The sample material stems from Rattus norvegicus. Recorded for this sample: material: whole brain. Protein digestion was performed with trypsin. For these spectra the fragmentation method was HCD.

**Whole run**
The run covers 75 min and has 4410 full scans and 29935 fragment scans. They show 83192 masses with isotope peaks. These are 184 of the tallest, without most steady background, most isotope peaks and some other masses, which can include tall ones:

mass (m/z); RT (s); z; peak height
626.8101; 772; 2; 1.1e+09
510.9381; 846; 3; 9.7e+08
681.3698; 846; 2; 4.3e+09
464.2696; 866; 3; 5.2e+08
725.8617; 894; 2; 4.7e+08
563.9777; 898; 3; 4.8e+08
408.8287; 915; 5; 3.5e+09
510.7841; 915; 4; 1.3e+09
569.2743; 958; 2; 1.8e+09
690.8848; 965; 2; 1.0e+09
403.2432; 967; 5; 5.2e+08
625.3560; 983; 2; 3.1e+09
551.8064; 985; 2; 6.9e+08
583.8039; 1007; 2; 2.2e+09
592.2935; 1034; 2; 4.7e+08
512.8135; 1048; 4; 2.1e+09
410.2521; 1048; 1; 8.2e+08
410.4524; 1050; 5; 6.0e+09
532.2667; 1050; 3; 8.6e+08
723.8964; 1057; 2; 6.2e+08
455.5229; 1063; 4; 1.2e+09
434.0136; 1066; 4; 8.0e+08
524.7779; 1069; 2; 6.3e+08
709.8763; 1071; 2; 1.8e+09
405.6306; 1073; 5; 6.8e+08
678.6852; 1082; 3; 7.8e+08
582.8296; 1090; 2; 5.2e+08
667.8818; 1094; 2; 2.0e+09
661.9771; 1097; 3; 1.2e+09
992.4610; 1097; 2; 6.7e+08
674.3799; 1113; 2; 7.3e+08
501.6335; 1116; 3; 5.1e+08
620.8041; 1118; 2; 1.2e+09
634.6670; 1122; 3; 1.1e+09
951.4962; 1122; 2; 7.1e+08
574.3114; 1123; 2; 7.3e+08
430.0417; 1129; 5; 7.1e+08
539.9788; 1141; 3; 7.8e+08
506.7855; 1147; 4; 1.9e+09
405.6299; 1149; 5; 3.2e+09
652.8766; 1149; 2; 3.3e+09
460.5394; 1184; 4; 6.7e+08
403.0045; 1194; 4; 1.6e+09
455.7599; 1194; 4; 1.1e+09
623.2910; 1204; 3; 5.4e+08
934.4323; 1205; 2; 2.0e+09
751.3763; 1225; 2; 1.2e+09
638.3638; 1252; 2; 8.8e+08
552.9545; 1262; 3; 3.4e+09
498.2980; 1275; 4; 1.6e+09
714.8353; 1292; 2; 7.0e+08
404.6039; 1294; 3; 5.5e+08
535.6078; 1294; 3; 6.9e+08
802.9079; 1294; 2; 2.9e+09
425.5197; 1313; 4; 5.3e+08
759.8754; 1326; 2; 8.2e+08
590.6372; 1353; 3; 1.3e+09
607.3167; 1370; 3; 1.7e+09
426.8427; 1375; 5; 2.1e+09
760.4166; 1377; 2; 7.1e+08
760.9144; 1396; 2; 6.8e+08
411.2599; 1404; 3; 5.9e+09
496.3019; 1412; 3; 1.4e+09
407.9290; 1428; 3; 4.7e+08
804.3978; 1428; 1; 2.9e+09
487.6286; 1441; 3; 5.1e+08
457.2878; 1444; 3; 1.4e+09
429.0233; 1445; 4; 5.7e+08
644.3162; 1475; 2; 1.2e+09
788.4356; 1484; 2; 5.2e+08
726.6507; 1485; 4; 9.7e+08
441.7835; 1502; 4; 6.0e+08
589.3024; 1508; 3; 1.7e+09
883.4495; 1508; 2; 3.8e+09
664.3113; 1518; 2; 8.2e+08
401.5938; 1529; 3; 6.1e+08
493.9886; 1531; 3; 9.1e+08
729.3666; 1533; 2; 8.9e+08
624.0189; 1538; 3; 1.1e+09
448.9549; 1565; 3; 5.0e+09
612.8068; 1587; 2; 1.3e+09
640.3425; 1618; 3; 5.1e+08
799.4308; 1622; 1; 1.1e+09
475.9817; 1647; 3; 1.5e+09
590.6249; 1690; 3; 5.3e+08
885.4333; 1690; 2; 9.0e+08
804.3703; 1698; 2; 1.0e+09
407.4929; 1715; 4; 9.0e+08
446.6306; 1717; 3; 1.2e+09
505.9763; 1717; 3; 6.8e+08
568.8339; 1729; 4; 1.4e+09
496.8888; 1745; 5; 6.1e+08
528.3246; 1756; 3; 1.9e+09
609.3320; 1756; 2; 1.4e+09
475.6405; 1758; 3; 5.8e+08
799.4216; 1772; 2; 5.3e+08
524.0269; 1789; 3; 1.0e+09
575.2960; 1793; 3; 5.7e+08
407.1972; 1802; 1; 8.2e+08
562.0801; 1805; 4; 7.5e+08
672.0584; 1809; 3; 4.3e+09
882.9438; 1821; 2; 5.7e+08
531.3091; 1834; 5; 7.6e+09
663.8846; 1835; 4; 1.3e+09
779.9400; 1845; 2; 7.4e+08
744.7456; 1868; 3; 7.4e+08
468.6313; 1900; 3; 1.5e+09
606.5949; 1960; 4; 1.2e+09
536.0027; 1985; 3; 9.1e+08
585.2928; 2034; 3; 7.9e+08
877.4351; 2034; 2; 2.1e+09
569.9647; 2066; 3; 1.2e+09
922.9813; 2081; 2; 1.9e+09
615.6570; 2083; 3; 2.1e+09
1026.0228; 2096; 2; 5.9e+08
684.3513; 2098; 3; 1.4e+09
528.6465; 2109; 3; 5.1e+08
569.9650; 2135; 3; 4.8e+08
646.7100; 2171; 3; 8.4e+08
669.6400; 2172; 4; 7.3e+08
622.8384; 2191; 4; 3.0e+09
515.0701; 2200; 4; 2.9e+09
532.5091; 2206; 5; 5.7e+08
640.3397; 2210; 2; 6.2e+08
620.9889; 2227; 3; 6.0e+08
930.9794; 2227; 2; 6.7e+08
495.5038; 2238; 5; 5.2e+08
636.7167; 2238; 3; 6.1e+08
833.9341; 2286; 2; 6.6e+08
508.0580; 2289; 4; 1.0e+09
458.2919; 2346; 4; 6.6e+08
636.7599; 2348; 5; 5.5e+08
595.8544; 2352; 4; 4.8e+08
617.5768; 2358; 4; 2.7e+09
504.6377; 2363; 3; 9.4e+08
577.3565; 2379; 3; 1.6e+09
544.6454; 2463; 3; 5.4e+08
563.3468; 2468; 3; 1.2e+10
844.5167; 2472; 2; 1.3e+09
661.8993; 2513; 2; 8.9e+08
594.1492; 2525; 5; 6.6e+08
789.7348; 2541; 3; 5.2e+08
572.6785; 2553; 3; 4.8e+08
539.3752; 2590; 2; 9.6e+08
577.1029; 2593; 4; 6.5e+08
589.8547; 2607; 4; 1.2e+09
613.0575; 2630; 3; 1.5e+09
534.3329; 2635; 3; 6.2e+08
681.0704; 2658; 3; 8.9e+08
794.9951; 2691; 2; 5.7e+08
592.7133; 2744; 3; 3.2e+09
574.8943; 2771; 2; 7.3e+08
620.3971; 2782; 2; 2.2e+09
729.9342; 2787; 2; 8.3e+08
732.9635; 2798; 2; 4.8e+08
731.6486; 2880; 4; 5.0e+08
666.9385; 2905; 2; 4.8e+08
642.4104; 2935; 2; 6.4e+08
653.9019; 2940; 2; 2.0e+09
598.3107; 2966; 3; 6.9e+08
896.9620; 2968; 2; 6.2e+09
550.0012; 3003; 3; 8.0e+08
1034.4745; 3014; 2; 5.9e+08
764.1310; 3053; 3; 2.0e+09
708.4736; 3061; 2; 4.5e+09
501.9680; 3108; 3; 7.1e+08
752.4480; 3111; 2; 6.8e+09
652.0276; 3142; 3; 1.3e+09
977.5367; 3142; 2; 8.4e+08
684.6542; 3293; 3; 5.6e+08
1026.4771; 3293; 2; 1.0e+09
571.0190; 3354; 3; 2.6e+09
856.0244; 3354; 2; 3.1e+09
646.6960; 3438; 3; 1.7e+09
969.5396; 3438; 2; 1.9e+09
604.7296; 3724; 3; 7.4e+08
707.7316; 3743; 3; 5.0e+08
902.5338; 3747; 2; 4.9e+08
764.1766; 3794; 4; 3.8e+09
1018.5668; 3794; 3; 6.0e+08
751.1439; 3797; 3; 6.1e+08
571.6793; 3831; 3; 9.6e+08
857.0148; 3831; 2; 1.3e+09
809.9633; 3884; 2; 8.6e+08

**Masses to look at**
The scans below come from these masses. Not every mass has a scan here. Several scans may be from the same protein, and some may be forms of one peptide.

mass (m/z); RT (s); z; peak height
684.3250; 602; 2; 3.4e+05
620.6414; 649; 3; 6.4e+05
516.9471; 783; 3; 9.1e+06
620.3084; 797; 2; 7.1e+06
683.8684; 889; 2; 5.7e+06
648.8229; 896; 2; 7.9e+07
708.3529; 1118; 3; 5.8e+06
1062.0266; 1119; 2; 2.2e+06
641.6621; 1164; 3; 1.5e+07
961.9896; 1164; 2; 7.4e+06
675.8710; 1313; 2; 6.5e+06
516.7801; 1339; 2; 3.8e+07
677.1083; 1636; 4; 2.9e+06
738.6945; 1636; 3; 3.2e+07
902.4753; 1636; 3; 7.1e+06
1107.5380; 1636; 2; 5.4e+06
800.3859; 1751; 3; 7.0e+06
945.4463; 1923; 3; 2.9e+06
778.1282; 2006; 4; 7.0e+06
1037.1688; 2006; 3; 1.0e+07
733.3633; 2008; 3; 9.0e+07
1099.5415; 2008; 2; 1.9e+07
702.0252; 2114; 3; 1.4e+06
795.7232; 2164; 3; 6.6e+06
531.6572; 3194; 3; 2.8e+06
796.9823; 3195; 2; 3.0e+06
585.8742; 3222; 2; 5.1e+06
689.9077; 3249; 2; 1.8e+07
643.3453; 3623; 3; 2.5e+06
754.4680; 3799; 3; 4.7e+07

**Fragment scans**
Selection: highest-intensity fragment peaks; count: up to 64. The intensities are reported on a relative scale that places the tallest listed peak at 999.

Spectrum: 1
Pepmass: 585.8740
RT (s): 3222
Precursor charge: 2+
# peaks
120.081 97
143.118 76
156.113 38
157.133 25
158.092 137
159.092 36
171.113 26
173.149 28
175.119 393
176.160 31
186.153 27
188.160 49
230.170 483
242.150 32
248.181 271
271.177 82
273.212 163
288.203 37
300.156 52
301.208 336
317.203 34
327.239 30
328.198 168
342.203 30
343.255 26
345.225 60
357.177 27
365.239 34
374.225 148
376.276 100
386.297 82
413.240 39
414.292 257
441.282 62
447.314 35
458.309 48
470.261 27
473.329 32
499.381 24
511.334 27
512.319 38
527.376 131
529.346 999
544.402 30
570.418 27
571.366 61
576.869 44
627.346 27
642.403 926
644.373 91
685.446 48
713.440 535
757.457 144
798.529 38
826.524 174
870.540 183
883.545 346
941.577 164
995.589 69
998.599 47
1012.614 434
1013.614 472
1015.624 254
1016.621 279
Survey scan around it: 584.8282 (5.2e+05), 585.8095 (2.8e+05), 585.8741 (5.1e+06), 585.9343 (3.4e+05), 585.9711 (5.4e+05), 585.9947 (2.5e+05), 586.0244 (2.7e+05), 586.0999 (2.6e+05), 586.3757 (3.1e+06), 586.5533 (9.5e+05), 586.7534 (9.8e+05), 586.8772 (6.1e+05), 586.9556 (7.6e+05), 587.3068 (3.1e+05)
Interpretation: (tmt)-AILDALGLR
Match confidence: 99%
Identified fragments: 143.118 is internal LG-CO, 158.092 is y1-NH3, 171.113 is internal LG, 175.119 is y1, 230.170 is tag ion, 242.150 is internal ALG, 271.177 is y2-NH3, 273.212 is a1, 288.203 is y2, 300.156 is internal LDA, 301.208 is b1, 328.198 is y3-NH3, 342.203 is internal ILD, 345.225 is y3, 357.177 is internal DALG, 386.297 is a2, 413.240 is internal ILDA, 414.292 is b2, 441.282 is y4-NH3, 458.309 is y4, 499.381 is a3, 512.319 is y5-NH3, 527.376 is b3, 529.346 is y5, 576.869 is precursor-H2O++, 627.346 is y6-NH3, 642.403 is b4, 644.373 is y6, 685.446 is a5, 713.440 is b5, 757.457 is y7, 798.529 is a6, 826.524 is b6, 870.540 is y8, 883.545 is b7

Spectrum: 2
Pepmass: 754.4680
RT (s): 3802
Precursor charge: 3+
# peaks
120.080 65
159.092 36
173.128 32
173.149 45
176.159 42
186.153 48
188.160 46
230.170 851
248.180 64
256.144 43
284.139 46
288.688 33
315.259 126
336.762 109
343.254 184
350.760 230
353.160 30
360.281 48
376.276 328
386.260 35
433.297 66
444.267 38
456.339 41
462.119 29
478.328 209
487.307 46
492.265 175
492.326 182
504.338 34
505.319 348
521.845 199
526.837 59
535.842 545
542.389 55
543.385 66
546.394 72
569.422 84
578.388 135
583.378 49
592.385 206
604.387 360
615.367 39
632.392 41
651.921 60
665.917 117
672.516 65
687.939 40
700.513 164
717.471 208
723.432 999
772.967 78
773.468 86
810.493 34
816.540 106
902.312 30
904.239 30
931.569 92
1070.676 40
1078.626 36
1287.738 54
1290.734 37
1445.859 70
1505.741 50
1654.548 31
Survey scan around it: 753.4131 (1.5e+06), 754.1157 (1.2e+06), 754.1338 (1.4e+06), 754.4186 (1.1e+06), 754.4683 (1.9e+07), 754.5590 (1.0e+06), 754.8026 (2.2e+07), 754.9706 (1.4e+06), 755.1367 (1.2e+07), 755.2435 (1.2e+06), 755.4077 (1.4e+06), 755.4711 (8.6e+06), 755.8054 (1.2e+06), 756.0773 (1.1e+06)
Interpretation: (tmt)-LK(tmt)PWSLFDVLVEK(tmt)
Match confidence: 99%
Identified fragments: 120.080 is imm(F), 159.092 is imm(W), 230.170 is tag ion, 256.144 is internal PW-CO, 284.139 is internal PW, 315.259 is a1, 343.254 is b1, 350.760 is b2++, 376.276 is y1, 487.307 is y2-H2O, 492.326 is b4++, 505.319 is y2, 526.837 is b5-H2O++, 535.842 is b5++, 583.378 is b6-H2O++, 592.385 is b6++, 604.387 is y3, 665.917 is b7++, 672.516 is a2, 700.513 is b2, 717.471 is y4, 723.432 is b8++, 772.967 is b9++, 773.468 is b9++ iso1, 816.540 is y5, 931.569 is y6, 1070.676 is b5, 1078.626 is y7, 1445.859 is b8

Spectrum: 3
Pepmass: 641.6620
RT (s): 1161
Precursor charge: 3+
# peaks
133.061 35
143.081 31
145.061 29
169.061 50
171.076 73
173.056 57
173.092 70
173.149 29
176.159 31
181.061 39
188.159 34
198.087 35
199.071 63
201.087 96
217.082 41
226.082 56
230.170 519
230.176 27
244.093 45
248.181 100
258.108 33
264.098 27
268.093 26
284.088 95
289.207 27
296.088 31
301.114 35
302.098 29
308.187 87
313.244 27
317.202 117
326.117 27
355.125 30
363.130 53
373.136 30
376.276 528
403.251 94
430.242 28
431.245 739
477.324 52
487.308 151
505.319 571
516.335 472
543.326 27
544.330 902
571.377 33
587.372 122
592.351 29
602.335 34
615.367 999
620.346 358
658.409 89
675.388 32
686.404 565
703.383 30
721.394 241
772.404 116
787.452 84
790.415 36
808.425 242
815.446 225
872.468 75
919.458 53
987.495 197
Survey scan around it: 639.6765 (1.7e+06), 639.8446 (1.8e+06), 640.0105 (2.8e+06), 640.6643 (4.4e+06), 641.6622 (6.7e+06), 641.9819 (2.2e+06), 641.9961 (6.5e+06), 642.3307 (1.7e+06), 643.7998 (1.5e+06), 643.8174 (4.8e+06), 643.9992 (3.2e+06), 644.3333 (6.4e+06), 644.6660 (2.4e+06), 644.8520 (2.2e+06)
Interpretation: (tmt)-SNIAAEGDQSTDEK(tmt)
Match confidence: 99%
Identified fragments: 143.081 is internal AA, 145.061 is internal GD-CO, 173.056 is internal GD, 173.092 is internal AE-CO, 199.071 is internal TD-H2O, 201.087 is internal AE, 217.082 is internal TD, 230.170 is tag ion, 244.093 is internal DQ, 258.108 is internal AEG, 284.088 is internal EGD-H2O, 289.207 is a1, 301.114 is internal GDQ, 302.098 is internal EGD, 317.202 is b1, 373.136 is internal AEGD, 376.276 is y1, 403.251 is a2, 431.245 is b2, 487.308 is y2-H2O, 505.319 is y2, 516.335 is a3, 544.330 is b3, 587.372 is a4, 602.335 is y3-H2O, 615.367 is b4, 620.346 is y3, 658.409 is a5, 686.404 is b5, 703.383 is y4-H2O, 721.394 is y4, 787.452 is a6, 790.415 is y5-H2O, 808.425 is y5, 815.446 is b6, 872.468 is b7, 919.458 is y6-NH3, 987.495 is b8

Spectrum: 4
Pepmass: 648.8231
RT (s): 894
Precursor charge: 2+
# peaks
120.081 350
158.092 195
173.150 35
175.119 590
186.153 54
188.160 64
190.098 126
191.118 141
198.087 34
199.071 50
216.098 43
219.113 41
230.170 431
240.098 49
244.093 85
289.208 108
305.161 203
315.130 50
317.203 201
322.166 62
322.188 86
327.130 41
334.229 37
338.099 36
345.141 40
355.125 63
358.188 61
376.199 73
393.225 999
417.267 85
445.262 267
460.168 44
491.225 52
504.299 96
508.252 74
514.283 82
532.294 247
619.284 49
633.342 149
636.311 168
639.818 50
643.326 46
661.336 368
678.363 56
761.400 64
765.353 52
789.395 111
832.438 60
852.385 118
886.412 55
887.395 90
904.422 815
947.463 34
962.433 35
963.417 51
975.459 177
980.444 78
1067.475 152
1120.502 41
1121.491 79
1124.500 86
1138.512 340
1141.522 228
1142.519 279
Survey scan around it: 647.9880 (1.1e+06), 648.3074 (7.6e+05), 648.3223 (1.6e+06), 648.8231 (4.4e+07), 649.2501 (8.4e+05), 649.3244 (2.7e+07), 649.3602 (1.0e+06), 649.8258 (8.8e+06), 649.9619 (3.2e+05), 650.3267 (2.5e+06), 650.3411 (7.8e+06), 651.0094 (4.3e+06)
Interpretation: (tmt)-SQSEQDAFR
Match confidence: 99%
Identified fragments: 120.081 is imm(F), 158.092 is y1-NH3, 175.119 is y1, 191.118 is internal AF-CO, 198.087 is internal QS-H2O, 216.098 is internal QS, 219.113 is internal AF, 230.170 is tag ion, 244.093 is internal QD, 289.208 is a1, 305.161 is y2-NH3, 315.130 is internal QDA, 317.203 is b1, 322.188 is y2, 327.130 is internal QSE-H2O, 345.141 is internal QSE, 376.199 is y3-NH3, 393.225 is y3, 417.267 is a2, 445.262 is b2, 460.168 is internal SEQD, 491.225 is y4-NH3, 504.299 is a3, 508.252 is y4, 514.283 is b3-H2O, 532.294 is b3, 619.284 is y5-NH3, 633.342 is a4, 636.311 is y5, 639.818 is precursor-H2O++, 643.326 is b4-H2O, 661.336 is b4, 761.400 is a5, 765.353 is y6, 789.395 is b5, 852.385 is y7, 886.412 is b6-H2O, 887.395 is b6-NH3, 904.422 is b6, 947.463 is a7, 962.433 is y8-H2O, 963.417 is y8-NH3, 975.459 is b7, 980.444 is y8

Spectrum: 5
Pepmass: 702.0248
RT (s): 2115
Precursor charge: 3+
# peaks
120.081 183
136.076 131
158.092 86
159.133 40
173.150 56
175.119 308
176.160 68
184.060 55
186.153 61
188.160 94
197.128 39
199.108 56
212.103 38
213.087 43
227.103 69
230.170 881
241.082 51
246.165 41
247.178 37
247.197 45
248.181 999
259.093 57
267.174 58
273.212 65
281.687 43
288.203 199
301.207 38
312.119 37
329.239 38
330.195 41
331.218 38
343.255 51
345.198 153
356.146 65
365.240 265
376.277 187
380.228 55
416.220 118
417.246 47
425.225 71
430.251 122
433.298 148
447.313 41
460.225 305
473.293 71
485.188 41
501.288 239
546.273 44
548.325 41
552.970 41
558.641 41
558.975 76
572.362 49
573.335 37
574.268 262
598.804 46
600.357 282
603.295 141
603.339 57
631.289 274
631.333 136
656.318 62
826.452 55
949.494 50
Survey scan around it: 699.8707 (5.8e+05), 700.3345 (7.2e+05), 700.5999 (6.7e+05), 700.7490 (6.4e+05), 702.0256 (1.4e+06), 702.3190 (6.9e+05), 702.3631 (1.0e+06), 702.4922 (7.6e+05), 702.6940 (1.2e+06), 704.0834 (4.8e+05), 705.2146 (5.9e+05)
Interpretation: (tmt)-AEAVPEEEASSSVATLER
Match confidence: 90%
Identified fragments: 158.092 is y1-NH3, 175.119 is y1, 230.170 is tag ion, 273.212 is a1, 301.207 is b1, 356.146 is internal PEE, 417.246 is y3, 430.251 is b2, 473.293 is a3, 485.188 is internal PEEE, 501.288 is b3, 572.362 is a4, 600.357 is b4, 826.452 is b6, 949.494 is y9

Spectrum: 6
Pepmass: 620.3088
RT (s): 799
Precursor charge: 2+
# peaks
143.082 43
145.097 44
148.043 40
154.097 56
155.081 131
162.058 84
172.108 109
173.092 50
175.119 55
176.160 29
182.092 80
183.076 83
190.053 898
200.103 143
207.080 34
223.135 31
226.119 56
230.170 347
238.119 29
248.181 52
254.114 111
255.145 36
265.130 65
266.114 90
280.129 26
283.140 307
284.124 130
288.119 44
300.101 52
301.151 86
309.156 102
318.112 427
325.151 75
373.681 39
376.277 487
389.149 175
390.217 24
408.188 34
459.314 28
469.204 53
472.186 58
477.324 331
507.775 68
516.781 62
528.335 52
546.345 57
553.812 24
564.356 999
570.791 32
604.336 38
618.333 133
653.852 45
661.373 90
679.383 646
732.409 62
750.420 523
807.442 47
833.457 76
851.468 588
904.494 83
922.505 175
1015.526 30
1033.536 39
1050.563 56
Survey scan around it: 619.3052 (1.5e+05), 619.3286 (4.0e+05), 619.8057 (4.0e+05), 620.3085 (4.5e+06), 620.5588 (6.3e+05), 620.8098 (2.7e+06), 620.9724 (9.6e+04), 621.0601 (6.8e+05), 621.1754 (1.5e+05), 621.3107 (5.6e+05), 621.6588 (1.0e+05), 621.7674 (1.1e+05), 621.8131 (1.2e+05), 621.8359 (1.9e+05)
Interpretation: (ac)-M(ox)QATADSTK(tmt)
Match confidence: 99%
Identified fragments: 145.097 is internal AT-CO, 155.081 is internal AT-H2O, 162.058 is a1, 172.108 is internal QA-CO, 173.092 is internal AT, 190.053 is b1, 200.103 is internal QA, 230.170 is tag ion, 254.114 is b2-CH4SO, 283.140 is internal QAT-H2O, 288.119 is internal TAD, 300.101 is b2-H2O, 301.151 is internal QAT, 318.112 is b2, 325.151 is b3-CH4SO, 376.277 is y1, 389.149 is b3, 459.314 is y2-H2O, 472.186 is b4-H2O, 477.324 is y2, 516.781 is y8-H2O++, 546.345 is y3-H2O, 564.356 is y3, 661.373 is y4-H2O, 679.383 is y4, 732.409 is y5-H2O, 750.420 is y5, 833.457 is y6-H2O, 851.468 is y6, 904.494 is y7-H2O, 922.505 is y7, 1033.536 is y8-NH3, 1050.563 is y8

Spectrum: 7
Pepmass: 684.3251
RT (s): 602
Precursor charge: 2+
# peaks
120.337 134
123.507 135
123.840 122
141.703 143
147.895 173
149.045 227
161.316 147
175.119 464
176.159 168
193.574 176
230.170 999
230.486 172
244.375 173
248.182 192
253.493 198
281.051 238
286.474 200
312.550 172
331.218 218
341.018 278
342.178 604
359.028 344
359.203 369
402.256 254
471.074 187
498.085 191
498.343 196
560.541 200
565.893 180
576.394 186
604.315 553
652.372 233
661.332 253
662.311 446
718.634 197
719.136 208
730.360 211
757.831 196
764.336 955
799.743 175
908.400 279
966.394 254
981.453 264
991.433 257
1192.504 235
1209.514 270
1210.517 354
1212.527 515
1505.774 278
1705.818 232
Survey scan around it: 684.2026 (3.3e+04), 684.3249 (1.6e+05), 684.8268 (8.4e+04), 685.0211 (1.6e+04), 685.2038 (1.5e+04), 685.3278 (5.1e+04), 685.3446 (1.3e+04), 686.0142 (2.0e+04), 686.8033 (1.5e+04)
Interpretation: (tmt)-TASDGC(cam)STPSR
Match confidence: 99%
Identified fragments: 175.119 is y1, 230.170 is tag ion, 331.218 is b1, 342.178 is y3-NH3, 359.203 is y3, 402.256 is b2, 604.315 is b4, 661.332 is b5, 764.336 is y7, 908.400 is b7, 966.394 is y9, 991.433 is b8-H2O

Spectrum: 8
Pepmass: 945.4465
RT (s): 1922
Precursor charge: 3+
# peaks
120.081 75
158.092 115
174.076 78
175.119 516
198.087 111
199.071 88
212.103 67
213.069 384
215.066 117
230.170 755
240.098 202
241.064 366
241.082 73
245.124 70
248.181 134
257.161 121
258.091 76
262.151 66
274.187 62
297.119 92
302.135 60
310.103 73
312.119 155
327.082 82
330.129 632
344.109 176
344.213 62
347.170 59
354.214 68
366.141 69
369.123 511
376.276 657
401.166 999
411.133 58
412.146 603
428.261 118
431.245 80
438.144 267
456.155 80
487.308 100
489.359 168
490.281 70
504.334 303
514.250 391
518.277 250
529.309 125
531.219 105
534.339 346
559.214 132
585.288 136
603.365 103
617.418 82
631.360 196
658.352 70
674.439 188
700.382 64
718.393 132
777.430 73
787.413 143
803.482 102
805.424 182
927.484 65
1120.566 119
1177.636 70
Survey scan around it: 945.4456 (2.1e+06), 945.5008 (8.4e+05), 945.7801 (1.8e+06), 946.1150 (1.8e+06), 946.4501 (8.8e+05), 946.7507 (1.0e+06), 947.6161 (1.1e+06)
Interpretation: (tmt)-NSSLSSLSDVDQENNNNEETGPVR
Match confidence: 99%
Identified fragments: 158.092 is y1-NH3, 175.119 is y1, 230.170 is tag ion, 257.161 is y2-NH3, 274.187 is y2, 302.135 is internal SDV, 330.129 is internal DVD, 344.213 is b1, 354.214 is y3-NH3, 428.261 is y4, 431.245 is b2, 490.281 is a3, 518.277 is b3, 529.309 is y5, 603.365 is a4, 631.360 is b4, 658.352 is y6, 700.382 is b5-H2O, 718.393 is b5, 777.430 is a6, 787.413 is b6-H2O, 805.424 is b6, 1120.566 is b9

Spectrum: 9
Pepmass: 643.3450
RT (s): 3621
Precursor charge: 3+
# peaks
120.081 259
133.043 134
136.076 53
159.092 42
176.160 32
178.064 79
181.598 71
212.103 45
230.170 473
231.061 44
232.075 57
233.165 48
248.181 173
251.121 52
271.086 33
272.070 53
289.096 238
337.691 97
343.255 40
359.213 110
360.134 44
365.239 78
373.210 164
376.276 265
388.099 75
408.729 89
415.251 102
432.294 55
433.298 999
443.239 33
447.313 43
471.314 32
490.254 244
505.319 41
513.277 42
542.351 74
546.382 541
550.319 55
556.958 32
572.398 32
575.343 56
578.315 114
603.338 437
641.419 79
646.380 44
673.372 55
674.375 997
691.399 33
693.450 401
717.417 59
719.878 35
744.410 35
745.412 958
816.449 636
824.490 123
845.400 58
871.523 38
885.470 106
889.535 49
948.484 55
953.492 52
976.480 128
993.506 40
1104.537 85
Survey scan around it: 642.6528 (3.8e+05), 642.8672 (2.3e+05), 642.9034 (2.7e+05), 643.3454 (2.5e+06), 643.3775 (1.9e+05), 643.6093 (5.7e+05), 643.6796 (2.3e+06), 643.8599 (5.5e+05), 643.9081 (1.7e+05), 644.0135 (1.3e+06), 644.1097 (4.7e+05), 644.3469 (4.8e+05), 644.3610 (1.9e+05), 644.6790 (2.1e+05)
Interpretation: (tmt)-EMLAAAC(cam)QMFLGK(tmt)
Match confidence: 99%
Identified fragments: 120.081 is imm(F), 133.043 is imm(C(cam)), 230.170 is tag ion, 232.075 is internal AC(cam), 289.096 is internal C(cam)Q, 359.213 is b1, 360.134 is internal AC(cam)Q, 376.276 is y1, 433.298 is y2, 490.254 is b2, 546.382 is y3, 575.343 is a3, 603.338 is b3, 646.380 is a4, 674.375 is b4, 693.450 is y4, 717.417 is a5, 745.412 is b5, 816.449 is b6, 824.490 is y5, 948.484 is a7, 976.480 is b7, 1104.537 is b8

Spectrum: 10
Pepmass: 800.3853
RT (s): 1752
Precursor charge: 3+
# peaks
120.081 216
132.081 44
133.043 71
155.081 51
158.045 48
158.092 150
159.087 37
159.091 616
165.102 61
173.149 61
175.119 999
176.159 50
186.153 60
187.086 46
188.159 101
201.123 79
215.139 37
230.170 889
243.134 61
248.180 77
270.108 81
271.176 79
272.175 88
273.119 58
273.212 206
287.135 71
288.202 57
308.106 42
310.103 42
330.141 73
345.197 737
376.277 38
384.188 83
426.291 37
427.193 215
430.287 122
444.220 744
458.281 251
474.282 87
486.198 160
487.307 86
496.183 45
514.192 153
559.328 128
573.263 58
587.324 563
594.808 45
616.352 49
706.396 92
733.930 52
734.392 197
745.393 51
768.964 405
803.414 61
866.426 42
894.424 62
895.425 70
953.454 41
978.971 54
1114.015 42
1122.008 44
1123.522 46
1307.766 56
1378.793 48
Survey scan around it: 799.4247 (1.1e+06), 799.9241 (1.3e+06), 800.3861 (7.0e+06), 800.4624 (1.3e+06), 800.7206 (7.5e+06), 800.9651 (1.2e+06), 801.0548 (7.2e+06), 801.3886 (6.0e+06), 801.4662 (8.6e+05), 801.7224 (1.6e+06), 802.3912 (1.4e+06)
Interpretation: (tmt)-DLEFC(cam)STEEEK(tmt)EPGDR
Match confidence: 99%
Identified fragments: 120.081 is imm(F), 133.043 is imm(C(cam)), 155.081 is internal PG, 158.092 is y1-NH3, 175.119 is y1, 215.139 is internal LE-CO, 230.170 is tag ion, 243.134 is internal LE, 270.108 is internal PGD, 273.119 is y2-NH3, 287.135 is y5++, 308.106 is internal FC(cam), 330.141 is y3-NH3, 345.197 is b1, 427.193 is y4-NH3, 430.287 is a2, 444.220 is y4, 458.281 is b2, 487.307 is internal EK(tmt), 496.183 is internal FC(cam)ST, 559.328 is a3, 573.263 is y5, 587.324 is b3, 594.808 is y8++, 616.352 is internal EEK(tmt), 706.396 is a4, 734.392 is b4, 745.393 is internal EEEK(tmt), 866.426 is a5, 894.424 is b5, 895.425 is b5 iso1

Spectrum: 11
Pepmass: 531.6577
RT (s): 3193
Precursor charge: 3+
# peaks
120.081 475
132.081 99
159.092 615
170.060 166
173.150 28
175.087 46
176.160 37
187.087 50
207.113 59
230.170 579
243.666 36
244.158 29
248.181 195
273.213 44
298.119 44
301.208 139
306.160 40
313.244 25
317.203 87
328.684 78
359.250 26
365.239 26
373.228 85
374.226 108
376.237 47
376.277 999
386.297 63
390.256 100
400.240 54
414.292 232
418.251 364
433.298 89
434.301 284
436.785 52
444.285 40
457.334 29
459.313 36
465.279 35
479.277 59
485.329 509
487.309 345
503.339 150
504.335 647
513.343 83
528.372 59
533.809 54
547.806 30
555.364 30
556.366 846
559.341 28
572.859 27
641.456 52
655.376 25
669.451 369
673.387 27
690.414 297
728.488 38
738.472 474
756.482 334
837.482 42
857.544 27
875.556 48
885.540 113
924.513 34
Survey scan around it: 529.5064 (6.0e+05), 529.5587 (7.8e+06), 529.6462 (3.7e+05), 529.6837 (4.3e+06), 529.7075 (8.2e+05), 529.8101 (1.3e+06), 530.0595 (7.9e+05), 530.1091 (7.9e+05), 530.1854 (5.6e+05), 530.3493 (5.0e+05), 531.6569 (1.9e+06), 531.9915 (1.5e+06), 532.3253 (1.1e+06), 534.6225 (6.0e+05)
Interpretation: (tmt)-AIAALSFWQK(tmt)
Match confidence: 99%
Identified fragments: 120.081 is imm(F), 159.092 is imm(W), 230.170 is tag ion, 244.158 is y2-NH3++, 273.213 is a1, 301.208 is b1, 359.250 is y1-NH3, 376.277 is y1, 386.297 is a2, 414.292 is b2, 457.334 is a3, 485.329 is b3, 487.309 is y2-NH3, 504.335 is y2, 528.372 is a4, 556.366 is b4, 641.456 is a5, 669.451 is b5, 673.387 is y3-NH3, 690.414 is y3, 728.488 is a6, 738.472 is b6-H2O, 756.482 is b6, 837.482 is y4, 885.540 is b7-H2O, 924.513 is y5

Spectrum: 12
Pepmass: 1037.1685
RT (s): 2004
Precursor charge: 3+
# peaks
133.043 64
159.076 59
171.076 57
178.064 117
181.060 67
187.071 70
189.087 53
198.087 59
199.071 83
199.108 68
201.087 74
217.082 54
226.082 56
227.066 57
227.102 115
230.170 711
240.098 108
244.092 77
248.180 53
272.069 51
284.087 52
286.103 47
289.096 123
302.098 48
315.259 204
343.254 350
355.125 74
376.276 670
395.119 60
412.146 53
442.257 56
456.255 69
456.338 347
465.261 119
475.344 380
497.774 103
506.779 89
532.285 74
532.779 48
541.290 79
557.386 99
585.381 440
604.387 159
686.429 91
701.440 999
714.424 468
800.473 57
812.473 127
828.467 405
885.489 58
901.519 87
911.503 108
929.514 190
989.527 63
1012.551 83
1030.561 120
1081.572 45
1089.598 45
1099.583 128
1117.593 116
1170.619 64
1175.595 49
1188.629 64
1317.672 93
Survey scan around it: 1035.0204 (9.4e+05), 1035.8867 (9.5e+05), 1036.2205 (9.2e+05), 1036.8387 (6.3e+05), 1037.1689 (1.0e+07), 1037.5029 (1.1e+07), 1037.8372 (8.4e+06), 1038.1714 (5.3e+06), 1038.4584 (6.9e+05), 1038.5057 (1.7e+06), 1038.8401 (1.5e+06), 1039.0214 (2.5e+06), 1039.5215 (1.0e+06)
Interpretation: (tmt)-ILEENTTSAEASSEQDGEC(cam)QPEVK(tmt)
Match confidence: 99%
Identified fragments: 133.043 is imm(C(cam)), 159.076 is internal SA, 171.076 is internal TS-H2O, 187.071 is internal GE, 189.087 is internal TS, 199.071 is internal SE-H2O, 199.108 is internal PE-CO, 201.087 is internal AE, 217.082 is internal SE, 226.082 is internal EN-H2O, 227.102 is internal PE, 230.170 is tag ion, 244.092 is internal EN, 284.087 is internal DGE-H2O, 289.096 is internal C(cam)Q, 302.098 is internal DGE, 315.259 is a1, 343.254 is b1, 376.276 is y1, 456.338 is b2, 475.344 is y2, 557.386 is a3, 585.381 is b3, 604.387 is y3, 686.429 is a4, 701.440 is y4, 714.424 is b4, 800.473 is a5, 812.473 is y5-NH3, 828.467 is b5, 901.519 is a6, 911.503 is b6-H2O, 929.514 is b6, 989.527 is y6, 1012.551 is b7-H2O, 1030.561 is b7, 1089.598 is a8, 1099.583 is b8-H2O, 1117.593 is b8, 1170.619 is b9-H2O, 1175.595 is y8, 1188.629 is b9, 1317.672 is b10

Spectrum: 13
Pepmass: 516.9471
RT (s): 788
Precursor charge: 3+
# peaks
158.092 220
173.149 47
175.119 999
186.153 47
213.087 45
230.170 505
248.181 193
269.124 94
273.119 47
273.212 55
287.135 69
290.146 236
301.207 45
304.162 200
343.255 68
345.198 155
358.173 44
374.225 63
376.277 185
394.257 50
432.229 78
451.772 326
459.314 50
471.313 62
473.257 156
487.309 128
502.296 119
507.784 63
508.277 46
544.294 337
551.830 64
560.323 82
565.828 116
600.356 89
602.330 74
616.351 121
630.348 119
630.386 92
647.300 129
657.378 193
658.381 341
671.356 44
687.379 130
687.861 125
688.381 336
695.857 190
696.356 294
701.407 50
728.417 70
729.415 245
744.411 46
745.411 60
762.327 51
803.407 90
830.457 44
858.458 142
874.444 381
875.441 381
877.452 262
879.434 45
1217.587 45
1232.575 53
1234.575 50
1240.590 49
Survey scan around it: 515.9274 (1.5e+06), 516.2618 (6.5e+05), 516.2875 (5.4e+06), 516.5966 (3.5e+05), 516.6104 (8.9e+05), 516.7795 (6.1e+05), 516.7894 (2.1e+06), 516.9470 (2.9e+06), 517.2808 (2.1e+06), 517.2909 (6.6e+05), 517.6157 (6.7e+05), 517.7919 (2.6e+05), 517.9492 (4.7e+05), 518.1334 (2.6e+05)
Interpretation: (tmt)-AK(tmt)EDEVEDR
Match confidence: 99%
Identified fragments: 158.092 is y1-NH3, 175.119 is y1, 230.170 is tag ion, 273.119 is y2-NH3, 273.212 is a1, 290.146 is y2, 301.207 is b1, 394.257 is b3++, 451.772 is b4++, 507.784 is b5-NH3++, 565.828 is b6++, 630.348 is b7++, 647.300 is y5, 687.861 is b8++, 762.327 is y6

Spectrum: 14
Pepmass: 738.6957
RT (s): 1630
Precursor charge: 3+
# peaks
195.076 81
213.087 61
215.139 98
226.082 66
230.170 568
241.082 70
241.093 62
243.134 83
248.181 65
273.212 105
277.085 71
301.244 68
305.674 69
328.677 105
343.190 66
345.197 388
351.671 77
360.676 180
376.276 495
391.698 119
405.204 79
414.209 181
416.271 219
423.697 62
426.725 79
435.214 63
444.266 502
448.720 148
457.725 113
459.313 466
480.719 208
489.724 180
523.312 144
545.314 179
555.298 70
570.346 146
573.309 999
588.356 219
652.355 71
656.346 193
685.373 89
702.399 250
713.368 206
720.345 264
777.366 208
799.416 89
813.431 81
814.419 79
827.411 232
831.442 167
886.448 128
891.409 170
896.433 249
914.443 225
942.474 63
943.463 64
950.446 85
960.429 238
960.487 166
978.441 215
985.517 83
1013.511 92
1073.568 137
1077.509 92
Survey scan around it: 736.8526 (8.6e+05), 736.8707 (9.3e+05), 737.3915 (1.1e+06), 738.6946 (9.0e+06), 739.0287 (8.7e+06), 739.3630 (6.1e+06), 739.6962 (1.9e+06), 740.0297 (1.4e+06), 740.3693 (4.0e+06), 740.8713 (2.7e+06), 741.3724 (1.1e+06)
Interpretation: (tmt)-DVEM(ox)GNSVIEENEM(ox)K(tmt)
Match confidence: 99%
Identified fragments: 230.170 is tag ion, 345.197 is b1, 376.276 is y1, 416.271 is a2, 444.266 is b2, 459.313 is y2-CH4SO, 523.312 is y2, 545.314 is a3, 555.298 is b3-H2O, 573.309 is b3, 588.356 is y3-CH4SO, 652.355 is y3, 656.346 is b4-CH4SO, 702.399 is y4-CH4SO, 713.368 is b5-CH4SO, 720.345 is b4, 777.366 is b5, 827.411 is b6-CH4SO, 831.442 is y5-CH4SO, 891.409 is b6, 914.443 is b7-CH4SO, 950.446 is a7, 960.429 is b7-H2O, 960.487 is y6-CH4SO, 978.441 is b7, 1013.511 is b8-CH4SO, 1073.568 is y7-CH4SO, 1077.509 is b8

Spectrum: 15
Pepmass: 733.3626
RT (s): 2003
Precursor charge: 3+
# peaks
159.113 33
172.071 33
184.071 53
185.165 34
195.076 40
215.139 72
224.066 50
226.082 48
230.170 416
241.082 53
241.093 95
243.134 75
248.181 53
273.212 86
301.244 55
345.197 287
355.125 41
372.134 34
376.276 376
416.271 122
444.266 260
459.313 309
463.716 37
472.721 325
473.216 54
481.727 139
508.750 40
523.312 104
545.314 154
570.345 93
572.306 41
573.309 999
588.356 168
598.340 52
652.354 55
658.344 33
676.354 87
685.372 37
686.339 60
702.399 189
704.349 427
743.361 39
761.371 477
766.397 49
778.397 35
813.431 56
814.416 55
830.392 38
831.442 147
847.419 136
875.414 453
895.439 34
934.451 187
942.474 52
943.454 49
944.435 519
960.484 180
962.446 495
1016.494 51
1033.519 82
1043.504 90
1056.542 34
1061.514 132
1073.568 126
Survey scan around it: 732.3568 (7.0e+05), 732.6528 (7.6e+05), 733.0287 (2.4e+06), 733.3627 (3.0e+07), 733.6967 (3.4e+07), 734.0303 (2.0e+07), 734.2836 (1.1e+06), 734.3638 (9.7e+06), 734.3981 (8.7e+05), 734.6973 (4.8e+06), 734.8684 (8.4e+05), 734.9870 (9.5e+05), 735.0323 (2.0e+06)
Against scan 14, this peptide measures about 16.00 Da lighter. Recurring here: that scan's b1, b2, b3, y1, y2 and y3. Moved by the same mass: that scan's b4 to 704.349, b5 to 761.371, b6 to 875.414, b7 to 962.446, b8 to 1061.514.
Interpretation: (tmt)-DVEMGNSVIEENEM(ox)K(tmt)
Match confidence: 99%
Identified fragments: 172.071 is internal GN, 215.139 is internal IE-CO, 230.170 is tag ion, 243.134 is internal IE, 345.197 is b1, 376.276 is y1, 416.271 is a2, 444.266 is b2, 459.313 is y2-CH4SO, 523.312 is y2, 545.314 is a3, 573.309 is b3, 588.356 is y3-CH4SO, 652.354 is y3, 676.354 is a4, 686.339 is b4-H2O, 702.399 is y4-CH4SO, 704.349 is b4, 743.361 is b5-H2O, 761.371 is b5, 766.397 is y4, 831.442 is y5-CH4SO, 847.419 is a6, 875.414 is b6, 895.439 is y5, 934.451 is a7, 944.435 is b7-H2O, 960.484 is y6-CH4SO, 962.446 is b7, 1033.519 is a8, 1043.504 is b8-H2O, 1061.514 is b8, 1073.568 is y7-CH4SO

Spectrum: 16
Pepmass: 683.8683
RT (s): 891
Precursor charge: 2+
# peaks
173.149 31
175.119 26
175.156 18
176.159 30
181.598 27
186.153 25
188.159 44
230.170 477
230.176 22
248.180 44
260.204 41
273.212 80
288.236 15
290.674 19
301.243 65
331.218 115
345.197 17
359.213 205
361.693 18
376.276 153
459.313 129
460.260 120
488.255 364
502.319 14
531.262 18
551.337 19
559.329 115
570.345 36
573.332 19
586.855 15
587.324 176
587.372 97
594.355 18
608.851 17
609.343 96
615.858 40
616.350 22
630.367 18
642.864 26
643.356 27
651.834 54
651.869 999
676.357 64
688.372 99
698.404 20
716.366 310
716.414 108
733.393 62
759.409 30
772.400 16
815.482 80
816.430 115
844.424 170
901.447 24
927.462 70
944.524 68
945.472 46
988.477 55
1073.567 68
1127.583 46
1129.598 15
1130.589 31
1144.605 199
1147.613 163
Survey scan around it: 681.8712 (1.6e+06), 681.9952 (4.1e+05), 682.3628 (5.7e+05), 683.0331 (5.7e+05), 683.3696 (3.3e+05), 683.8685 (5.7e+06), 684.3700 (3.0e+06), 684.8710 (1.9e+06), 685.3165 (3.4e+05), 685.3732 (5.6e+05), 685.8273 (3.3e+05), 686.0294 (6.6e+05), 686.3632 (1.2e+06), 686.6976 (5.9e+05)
Interpretation: (tmt)-EEVEQM(ox)K(tmt)
Match confidence: 99%
Identified fragments: 230.170 is tag ion, 331.218 is a1, 359.213 is b1, 376.276 is y1, 459.313 is y2-CH4SO, 460.260 is a2, 488.255 is b2, 559.329 is a3, 587.324 is b3, 587.372 is y3-CH4SO, 651.869 is precursor-CH4SO++, 688.372 is a4, 716.366 is b4, 716.414 is y4-CH4SO, 815.482 is y5-CH4SO, 816.430 is a5, 844.424 is b5, 927.462 is b6-CH4SO, 944.524 is y6-CH4SO

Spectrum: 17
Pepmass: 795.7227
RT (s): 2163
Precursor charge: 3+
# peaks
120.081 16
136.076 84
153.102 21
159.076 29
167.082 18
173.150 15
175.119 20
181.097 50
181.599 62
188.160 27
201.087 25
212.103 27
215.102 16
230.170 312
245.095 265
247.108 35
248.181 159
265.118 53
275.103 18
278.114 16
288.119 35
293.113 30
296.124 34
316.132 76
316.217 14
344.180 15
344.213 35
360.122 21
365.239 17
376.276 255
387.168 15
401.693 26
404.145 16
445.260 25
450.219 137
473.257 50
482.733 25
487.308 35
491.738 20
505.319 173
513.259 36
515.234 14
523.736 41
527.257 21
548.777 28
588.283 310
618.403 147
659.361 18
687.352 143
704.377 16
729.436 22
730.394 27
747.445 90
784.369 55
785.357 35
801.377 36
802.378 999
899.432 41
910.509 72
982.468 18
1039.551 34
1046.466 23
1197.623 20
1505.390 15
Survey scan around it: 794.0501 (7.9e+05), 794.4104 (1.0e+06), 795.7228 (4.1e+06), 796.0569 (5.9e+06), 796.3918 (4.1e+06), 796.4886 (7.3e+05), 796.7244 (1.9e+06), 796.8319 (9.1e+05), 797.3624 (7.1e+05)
Interpretation: (tmt)-NEDVDPM(ox)AASAEYELEK(tmt)
Match confidence: 99%
Identified fragments: 136.076 is imm(Y), 159.076 is internal AS, 201.087 is internal AE, 215.102 is internal DV, 230.170 is tag ion, 245.095 is internal PM(ox), 265.118 is internal EY-CO, 275.103 is internal EY-H2O, 288.119 is internal SAE, 293.113 is internal EY, 316.132 is internal PM(ox)A, 316.217 is a1, 344.213 is b1, 360.122 is internal DPM(ox), 376.276 is y1, 387.168 is internal PM(ox)AA, 445.260 is a2, 473.257 is b2, 487.308 is y2-H2O, 505.319 is y2, 588.283 is b3, 618.403 is y3, 659.361 is a4, 687.352 is b4, 729.436 is y4-H2O, 747.445 is y4, 784.369 is b5-H2O, 785.357 is b5-NH3, 802.378 is b5, 899.432 is b6, 910.509 is y5, 982.468 is b7-CH4SO, 1039.551 is y6, 1046.466 is b7, 1197.623 is y8

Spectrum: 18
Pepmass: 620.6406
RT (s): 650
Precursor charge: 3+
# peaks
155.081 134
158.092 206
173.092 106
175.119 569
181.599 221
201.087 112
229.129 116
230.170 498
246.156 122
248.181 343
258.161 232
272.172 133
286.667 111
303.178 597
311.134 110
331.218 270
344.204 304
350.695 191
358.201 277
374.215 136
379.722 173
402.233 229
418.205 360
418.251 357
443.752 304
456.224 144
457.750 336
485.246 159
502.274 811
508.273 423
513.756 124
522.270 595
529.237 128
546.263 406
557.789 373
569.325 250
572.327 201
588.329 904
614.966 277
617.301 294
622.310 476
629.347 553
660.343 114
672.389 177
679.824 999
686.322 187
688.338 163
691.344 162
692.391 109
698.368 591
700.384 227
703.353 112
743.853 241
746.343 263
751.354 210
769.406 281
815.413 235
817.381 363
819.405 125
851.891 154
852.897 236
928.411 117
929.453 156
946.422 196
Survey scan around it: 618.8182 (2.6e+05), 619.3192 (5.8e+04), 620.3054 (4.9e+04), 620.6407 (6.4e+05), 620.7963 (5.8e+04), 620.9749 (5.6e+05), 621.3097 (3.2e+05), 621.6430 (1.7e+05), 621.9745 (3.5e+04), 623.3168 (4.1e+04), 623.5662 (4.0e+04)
Interpretation: (tmt)-ERAEAQEAEDQQAR
Match confidence: 99%
Identified fragments: 158.092 is y1-NH3, 173.092 is internal AE-CO, 175.119 is y1, 201.087 is internal AE, 229.129 is y2-NH3, 230.170 is tag ion, 246.156 is y2, 258.161 is b2++, 331.218 is a1, 358.201 is b4++, 374.215 is y3, 457.750 is b6++, 485.246 is y4-NH3, 502.274 is y4, 513.756 is b7-NH3++, 522.270 is b7++, 529.237 is y9-NH3++, 557.789 is b8++, 569.325 is b3-NH3, 614.966 is precursor-NH3+++, 617.301 is y5, 622.310 is b9++, 679.824 is b10++, 698.368 is b4-NH3, 743.853 is b11++, 746.343 is y6, 751.354 is y13++, 769.406 is b5-NH3, 817.381 is y7, 928.411 is y8-H2O, 946.422 is y8

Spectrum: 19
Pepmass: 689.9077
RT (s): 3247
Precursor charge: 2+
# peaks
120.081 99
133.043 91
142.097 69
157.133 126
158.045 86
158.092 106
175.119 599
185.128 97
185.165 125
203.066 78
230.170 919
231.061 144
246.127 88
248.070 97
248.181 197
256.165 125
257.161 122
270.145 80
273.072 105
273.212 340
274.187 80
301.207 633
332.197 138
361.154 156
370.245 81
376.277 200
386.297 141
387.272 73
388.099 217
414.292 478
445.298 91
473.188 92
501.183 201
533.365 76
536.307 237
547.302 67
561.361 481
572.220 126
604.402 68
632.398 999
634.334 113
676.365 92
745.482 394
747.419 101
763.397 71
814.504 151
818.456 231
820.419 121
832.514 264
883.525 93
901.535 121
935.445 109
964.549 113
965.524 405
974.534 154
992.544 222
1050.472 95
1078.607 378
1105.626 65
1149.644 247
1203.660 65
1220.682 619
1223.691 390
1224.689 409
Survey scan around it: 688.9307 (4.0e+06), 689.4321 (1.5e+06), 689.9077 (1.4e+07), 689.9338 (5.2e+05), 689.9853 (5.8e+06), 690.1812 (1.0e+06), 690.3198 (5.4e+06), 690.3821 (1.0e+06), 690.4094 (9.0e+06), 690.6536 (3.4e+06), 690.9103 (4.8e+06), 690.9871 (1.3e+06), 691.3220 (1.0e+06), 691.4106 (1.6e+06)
Interpretation: (tmt)-ALFAISC(cam)LVR
Match confidence: 99%
Identified fragments: 120.081 is imm(F), 133.043 is imm(C(cam)), 157.133 is internal AI-CO, 158.092 is y1-NH3, 175.119 is y1, 185.128 is internal AI, 230.170 is tag ion, 248.070 is internal SC(cam), 257.161 is y2-NH3, 273.212 is a1, 274.187 is y2, 301.207 is b1, 332.197 is internal LFA, 361.154 is internal ISC(cam), 370.245 is y3-NH3, 386.297 is a2, 387.272 is y3, 414.292 is b2, 533.365 is a3, 547.302 is y4, 561.361 is b3, 604.402 is a4, 632.398 is b4, 634.334 is y5, 745.482 is b5, 747.419 is y6, 814.504 is b6-H2O, 818.456 is y7, 832.514 is b6, 964.549 is a7, 965.524 is y8, 974.534 is b7-H2O, 992.544 is b7, 1078.607 is y9, 1105.626 is b8

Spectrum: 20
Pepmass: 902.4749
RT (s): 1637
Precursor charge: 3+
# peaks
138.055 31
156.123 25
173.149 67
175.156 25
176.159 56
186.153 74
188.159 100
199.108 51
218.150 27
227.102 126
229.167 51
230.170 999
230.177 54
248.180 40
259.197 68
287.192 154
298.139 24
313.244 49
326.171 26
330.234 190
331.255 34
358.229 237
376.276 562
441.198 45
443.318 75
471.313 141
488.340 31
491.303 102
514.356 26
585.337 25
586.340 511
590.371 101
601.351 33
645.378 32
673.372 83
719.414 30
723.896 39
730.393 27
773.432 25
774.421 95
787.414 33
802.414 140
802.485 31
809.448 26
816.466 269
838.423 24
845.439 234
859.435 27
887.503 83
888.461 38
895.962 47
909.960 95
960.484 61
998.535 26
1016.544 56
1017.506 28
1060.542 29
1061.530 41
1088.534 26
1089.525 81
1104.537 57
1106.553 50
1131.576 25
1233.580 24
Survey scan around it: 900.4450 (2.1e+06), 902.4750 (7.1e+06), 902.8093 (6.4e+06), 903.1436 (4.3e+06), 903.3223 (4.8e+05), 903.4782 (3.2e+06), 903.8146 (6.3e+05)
Interpretation: (tmt)-GALDSETGEK(tmt)QDEAPEVDK(tmt)
Match confidence: 99%
Identified fragments: 199.108 is internal PE-CO, 227.102 is internal PE, 230.170 is tag ion, 259.197 is a1, 287.192 is b1, 298.139 is internal EAP, 326.171 is internal PEV, 330.234 is a2, 358.229 is b2, 376.276 is y1, 441.198 is internal PEVD, 443.318 is a3, 471.313 is b3, 491.303 is y2, 586.340 is b4, 590.371 is y3, 601.351 is internal K(tmt)QD, 645.378 is a5, 673.372 is b5, 719.414 is y4, 723.896 is b10++, 730.393 is internal EK(tmt)QD, 774.421 is a6, 802.414 is b6, 816.466 is y5, 845.439 is b12++, 887.503 is y6, 909.960 is b13++, 960.484 is b8, 998.535 is y7-H2O, 1016.544 is y7, 1060.542 is y15++, 1061.530 is a9, 1089.525 is b9, 1131.576 is y8

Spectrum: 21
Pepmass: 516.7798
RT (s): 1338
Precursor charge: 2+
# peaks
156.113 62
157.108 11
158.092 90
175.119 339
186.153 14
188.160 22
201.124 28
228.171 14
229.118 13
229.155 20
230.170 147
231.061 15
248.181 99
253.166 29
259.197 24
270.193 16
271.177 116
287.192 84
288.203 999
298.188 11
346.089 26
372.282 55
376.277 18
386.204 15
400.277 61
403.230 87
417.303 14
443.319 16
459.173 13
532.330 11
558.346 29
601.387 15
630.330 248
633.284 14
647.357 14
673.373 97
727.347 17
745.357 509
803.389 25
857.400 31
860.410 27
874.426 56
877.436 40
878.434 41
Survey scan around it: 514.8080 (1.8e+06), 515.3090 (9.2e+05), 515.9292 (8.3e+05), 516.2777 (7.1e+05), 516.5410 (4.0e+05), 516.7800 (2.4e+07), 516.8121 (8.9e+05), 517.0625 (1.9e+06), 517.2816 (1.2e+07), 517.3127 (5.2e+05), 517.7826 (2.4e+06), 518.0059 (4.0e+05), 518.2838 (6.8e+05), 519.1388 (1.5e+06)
Interpretation: (tmt)-GLDDDLR
Match confidence: 65%
Identified fragments: 157.108 is y1-H2O, 158.092 is y1-NH3, 175.119 is y1, 201.124 is internal LD-CO, 229.118 is internal LD, 230.170 is tag ion, 231.061 is internal DD, 259.197 is a1, 270.193 is y2-H2O, 271.177 is y2-NH3, 287.192 is b1, 288.203 is y2, 346.089 is internal DDD, 372.282 is a2, 386.204 is y3-NH3, 400.277 is b2, 403.230 is y3, 459.173 is internal LDDD, 630.330 is b4, 633.284 is y5, 727.347 is b5-H2O, 745.357 is b5

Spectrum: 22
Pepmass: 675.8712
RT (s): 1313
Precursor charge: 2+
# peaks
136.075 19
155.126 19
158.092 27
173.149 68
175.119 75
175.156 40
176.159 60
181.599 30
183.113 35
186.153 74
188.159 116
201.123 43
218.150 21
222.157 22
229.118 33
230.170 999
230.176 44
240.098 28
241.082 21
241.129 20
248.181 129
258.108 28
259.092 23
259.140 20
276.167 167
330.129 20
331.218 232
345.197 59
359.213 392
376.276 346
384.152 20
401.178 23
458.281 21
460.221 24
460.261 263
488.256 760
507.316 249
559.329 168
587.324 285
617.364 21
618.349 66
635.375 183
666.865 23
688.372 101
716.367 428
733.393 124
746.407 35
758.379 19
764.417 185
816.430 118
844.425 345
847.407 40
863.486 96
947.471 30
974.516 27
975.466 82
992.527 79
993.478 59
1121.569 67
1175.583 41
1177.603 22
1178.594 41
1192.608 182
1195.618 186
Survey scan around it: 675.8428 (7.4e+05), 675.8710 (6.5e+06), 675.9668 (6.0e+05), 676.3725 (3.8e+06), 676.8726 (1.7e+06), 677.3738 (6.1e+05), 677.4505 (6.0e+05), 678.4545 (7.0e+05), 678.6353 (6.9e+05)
Relative to scan 16, this peptide measures about 15.99 Da lighter. Recurring here: that scan's b1, b2, b3, b4, b5 and y1.
Interpretation: (tmt)-EEVEQMK(tmt)
Match confidence: 99%
Identified fragments: 201.123 is internal EV-CO, 229.118 is internal EV, 230.170 is tag ion, 240.098 is internal EQ-H2O, 258.108 is internal EQ, 331.218 is a1, 359.213 is b1, 376.276 is y1, 460.261 is a2, 488.256 is b2, 507.316 is y2, 559.329 is a3, 587.324 is b3, 617.364 is y3-H2O, 618.349 is y3-NH3, 635.375 is y3, 666.865 is precursor-H2O++, 688.372 is a4, 716.367 is b4, 746.407 is y4-H2O, 764.417 is y4, 816.430 is a5, 844.425 is b5, 863.486 is y5, 947.471 is a6, 974.516 is y6-H2O, 975.466 is b6, 992.527 is y6

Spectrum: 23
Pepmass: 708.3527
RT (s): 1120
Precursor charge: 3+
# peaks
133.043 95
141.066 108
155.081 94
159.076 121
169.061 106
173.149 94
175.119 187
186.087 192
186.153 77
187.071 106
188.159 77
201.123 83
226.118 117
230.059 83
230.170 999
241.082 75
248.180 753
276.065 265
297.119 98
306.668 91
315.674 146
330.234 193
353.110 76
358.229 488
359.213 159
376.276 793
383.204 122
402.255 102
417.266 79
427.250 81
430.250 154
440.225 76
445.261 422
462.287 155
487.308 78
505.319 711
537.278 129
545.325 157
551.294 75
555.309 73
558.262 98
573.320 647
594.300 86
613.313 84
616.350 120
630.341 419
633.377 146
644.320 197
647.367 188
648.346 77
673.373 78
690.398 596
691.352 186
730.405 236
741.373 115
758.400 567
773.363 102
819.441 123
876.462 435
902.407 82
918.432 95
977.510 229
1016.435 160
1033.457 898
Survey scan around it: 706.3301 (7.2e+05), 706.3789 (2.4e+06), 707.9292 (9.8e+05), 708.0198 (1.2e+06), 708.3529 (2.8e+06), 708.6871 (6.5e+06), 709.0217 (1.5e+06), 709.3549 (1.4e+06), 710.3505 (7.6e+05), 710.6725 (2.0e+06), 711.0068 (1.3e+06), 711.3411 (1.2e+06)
Interpretation: (tmt)-QSQGQC(cam)DLTGEGQEK(tmt)
Match confidence: 99%
Identified fragments: 133.043 is imm(C(cam)), 141.066 is internal TG-H2O, 159.076 is internal TG, 169.061 is internal GE-H2O, 186.087 is internal QG, 187.071 is internal GE, 230.170 is tag ion, 276.065 is internal C(cam)D, 330.234 is a1, 358.229 is b1, 376.276 is y1, 417.266 is a2, 427.250 is b2-H2O, 445.261 is b2, 487.308 is y2-H2O, 505.319 is y2, 545.325 is a3, 555.309 is b3-H2O, 573.320 is b3, 613.313 is b4-NH3, 616.350 is y3-NH3, 630.341 is b4, 633.377 is y3, 673.373 is y4-NH3, 690.398 is y4, 730.405 is a5, 741.373 is b5-NH3, 758.400 is b5, 819.441 is y5, 876.462 is y6, 918.432 is b6, 977.510 is y7, 1016.435 is b7-NH3, 1033.457 is b7

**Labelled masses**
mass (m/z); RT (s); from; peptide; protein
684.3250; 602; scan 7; (tmt)-TASDGC(cam)STPSR; Tp53bp1
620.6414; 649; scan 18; (tmt)-ERAEAQEAEDQQAR; Pcsk1n
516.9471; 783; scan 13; (tmt)-AK(tmt)EDEVEDR; Tp53bp1
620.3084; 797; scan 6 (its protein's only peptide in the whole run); (ac)-M(ox)QATADSTK(tmt); Rtn1 (rests on one peptide)
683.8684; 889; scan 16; (tmt)-EEVEQM(ox)K(tmt); Hspbp1
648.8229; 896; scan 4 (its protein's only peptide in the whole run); (tmt)-SQSEQDAFR; Homer1 (rests on one peptide)
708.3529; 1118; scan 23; (tmt)-QSQGQC(cam)DLTGEGQEK(tmt); Efl1
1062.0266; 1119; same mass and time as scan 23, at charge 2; (tmt)-QSQGQC(cam)DLTGEGQEK(tmt); Efl1
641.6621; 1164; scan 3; (tmt)-SNIAAEGDQSTDEK(tmt); Ncoa7
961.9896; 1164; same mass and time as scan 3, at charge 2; (tmt)-SNIAAEGDQSTDEK(tmt); Ncoa7
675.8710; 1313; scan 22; (tmt)-EEVEQMK(tmt); Hspbp1
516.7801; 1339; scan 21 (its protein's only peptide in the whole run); (tmt)-GLDDDLR (uncertain); Cpped1, if the peptide is right (rests on one peptide)
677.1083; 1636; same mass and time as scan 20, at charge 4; (tmt)-GALDSETGEK(tmt)QDEAPEVDK(tmt); Ncoa7
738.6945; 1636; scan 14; (tmt)-DVEM(ox)GNSVIEENEM(ox)K(tmt); Slc1a3
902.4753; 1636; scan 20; (tmt)-GALDSETGEK(tmt)QDEAPEVDK(tmt); Ncoa7
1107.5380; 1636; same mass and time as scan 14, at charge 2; (tmt)-DVEM(ox)GNSVIEENEM(ox)K(tmt); Slc1a3
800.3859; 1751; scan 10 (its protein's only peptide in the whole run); (tmt)-DLEFC(cam)STEEEK(tmt)EPGDR; Larp7 (rests on one peptide)
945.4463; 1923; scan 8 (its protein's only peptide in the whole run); (tmt)-NSSLSSLSDVDQENNNNEETGPVR; Apc (rests on one peptide)
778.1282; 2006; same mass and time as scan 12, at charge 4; (tmt)-ILEENTTSAEASSEQDGEC(cam)QPEVK(tmt); Srpk2
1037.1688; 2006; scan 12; (tmt)-ILEENTTSAEASSEQDGEC(cam)QPEVK(tmt); Srpk2
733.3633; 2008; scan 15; (tmt)-DVEMGNSVIEENEM(ox)K(tmt); Slc1a3
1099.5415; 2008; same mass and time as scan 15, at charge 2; (tmt)-DVEMGNSVIEENEM(ox)K(tmt); Slc1a3
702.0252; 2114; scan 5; (tmt)-AEAVPEEEASSSVATLER; Ppp1r9b
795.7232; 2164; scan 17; (tmt)-NEDVDPM(ox)AASAEYELEK(tmt); Ppp1r9b
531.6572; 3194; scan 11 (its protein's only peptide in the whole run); (tmt)-AIAALSFWQK(tmt); Trabd (rests on one peptide)
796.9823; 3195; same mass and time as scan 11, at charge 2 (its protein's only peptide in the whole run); (tmt)-AIAALSFWQK(tmt); Trabd (rests on one peptide)
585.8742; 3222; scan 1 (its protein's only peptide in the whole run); (tmt)-AILDALGLR; G4 (rests on one peptide)
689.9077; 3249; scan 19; (tmt)-ALFAISC(cam)LVR; Hspbp1
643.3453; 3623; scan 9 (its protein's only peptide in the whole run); (tmt)-EMLAAAC(cam)QMFLGK(tmt); Flot1 (rests on one peptide)
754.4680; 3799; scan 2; (tmt)-LK(tmt)PWSLFDVLVEK(tmt); Srpk2

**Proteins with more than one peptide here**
- Scans 2 and 12: 2 peptides of non-specific serine/threonine protein kinase (Srpk2, A0A8I6GM61). These scans cover residues 465-488 and 795-807 of its 847 residues.
- Scans 3 and 20: 2 peptides of Nuclear receptor coactivator 7 (Ncoa7, F1LWN1). These scans cover residues 56-69 and 480-498 of its 968 residues.
- Scans 5 and 17: 2 peptides of Neurabin-2 (Ppp1r9b, O35274). These scans cover residues 347-364 and 471-487 of its 817 residues.
- Scans 7 and 13: 2 peptides of TP53-binding protein 1 (Tp53bp1, F1M842). These scans cover residues 318-328 and 587-595 of its 1972 residues.
- Scans 16, 19 and 22: 2 peptides of Hsp70-binding protein 1 (Hspbp1, Q6IMX7). These scans cover residues 86-92 and 206-215 of its 357 residues.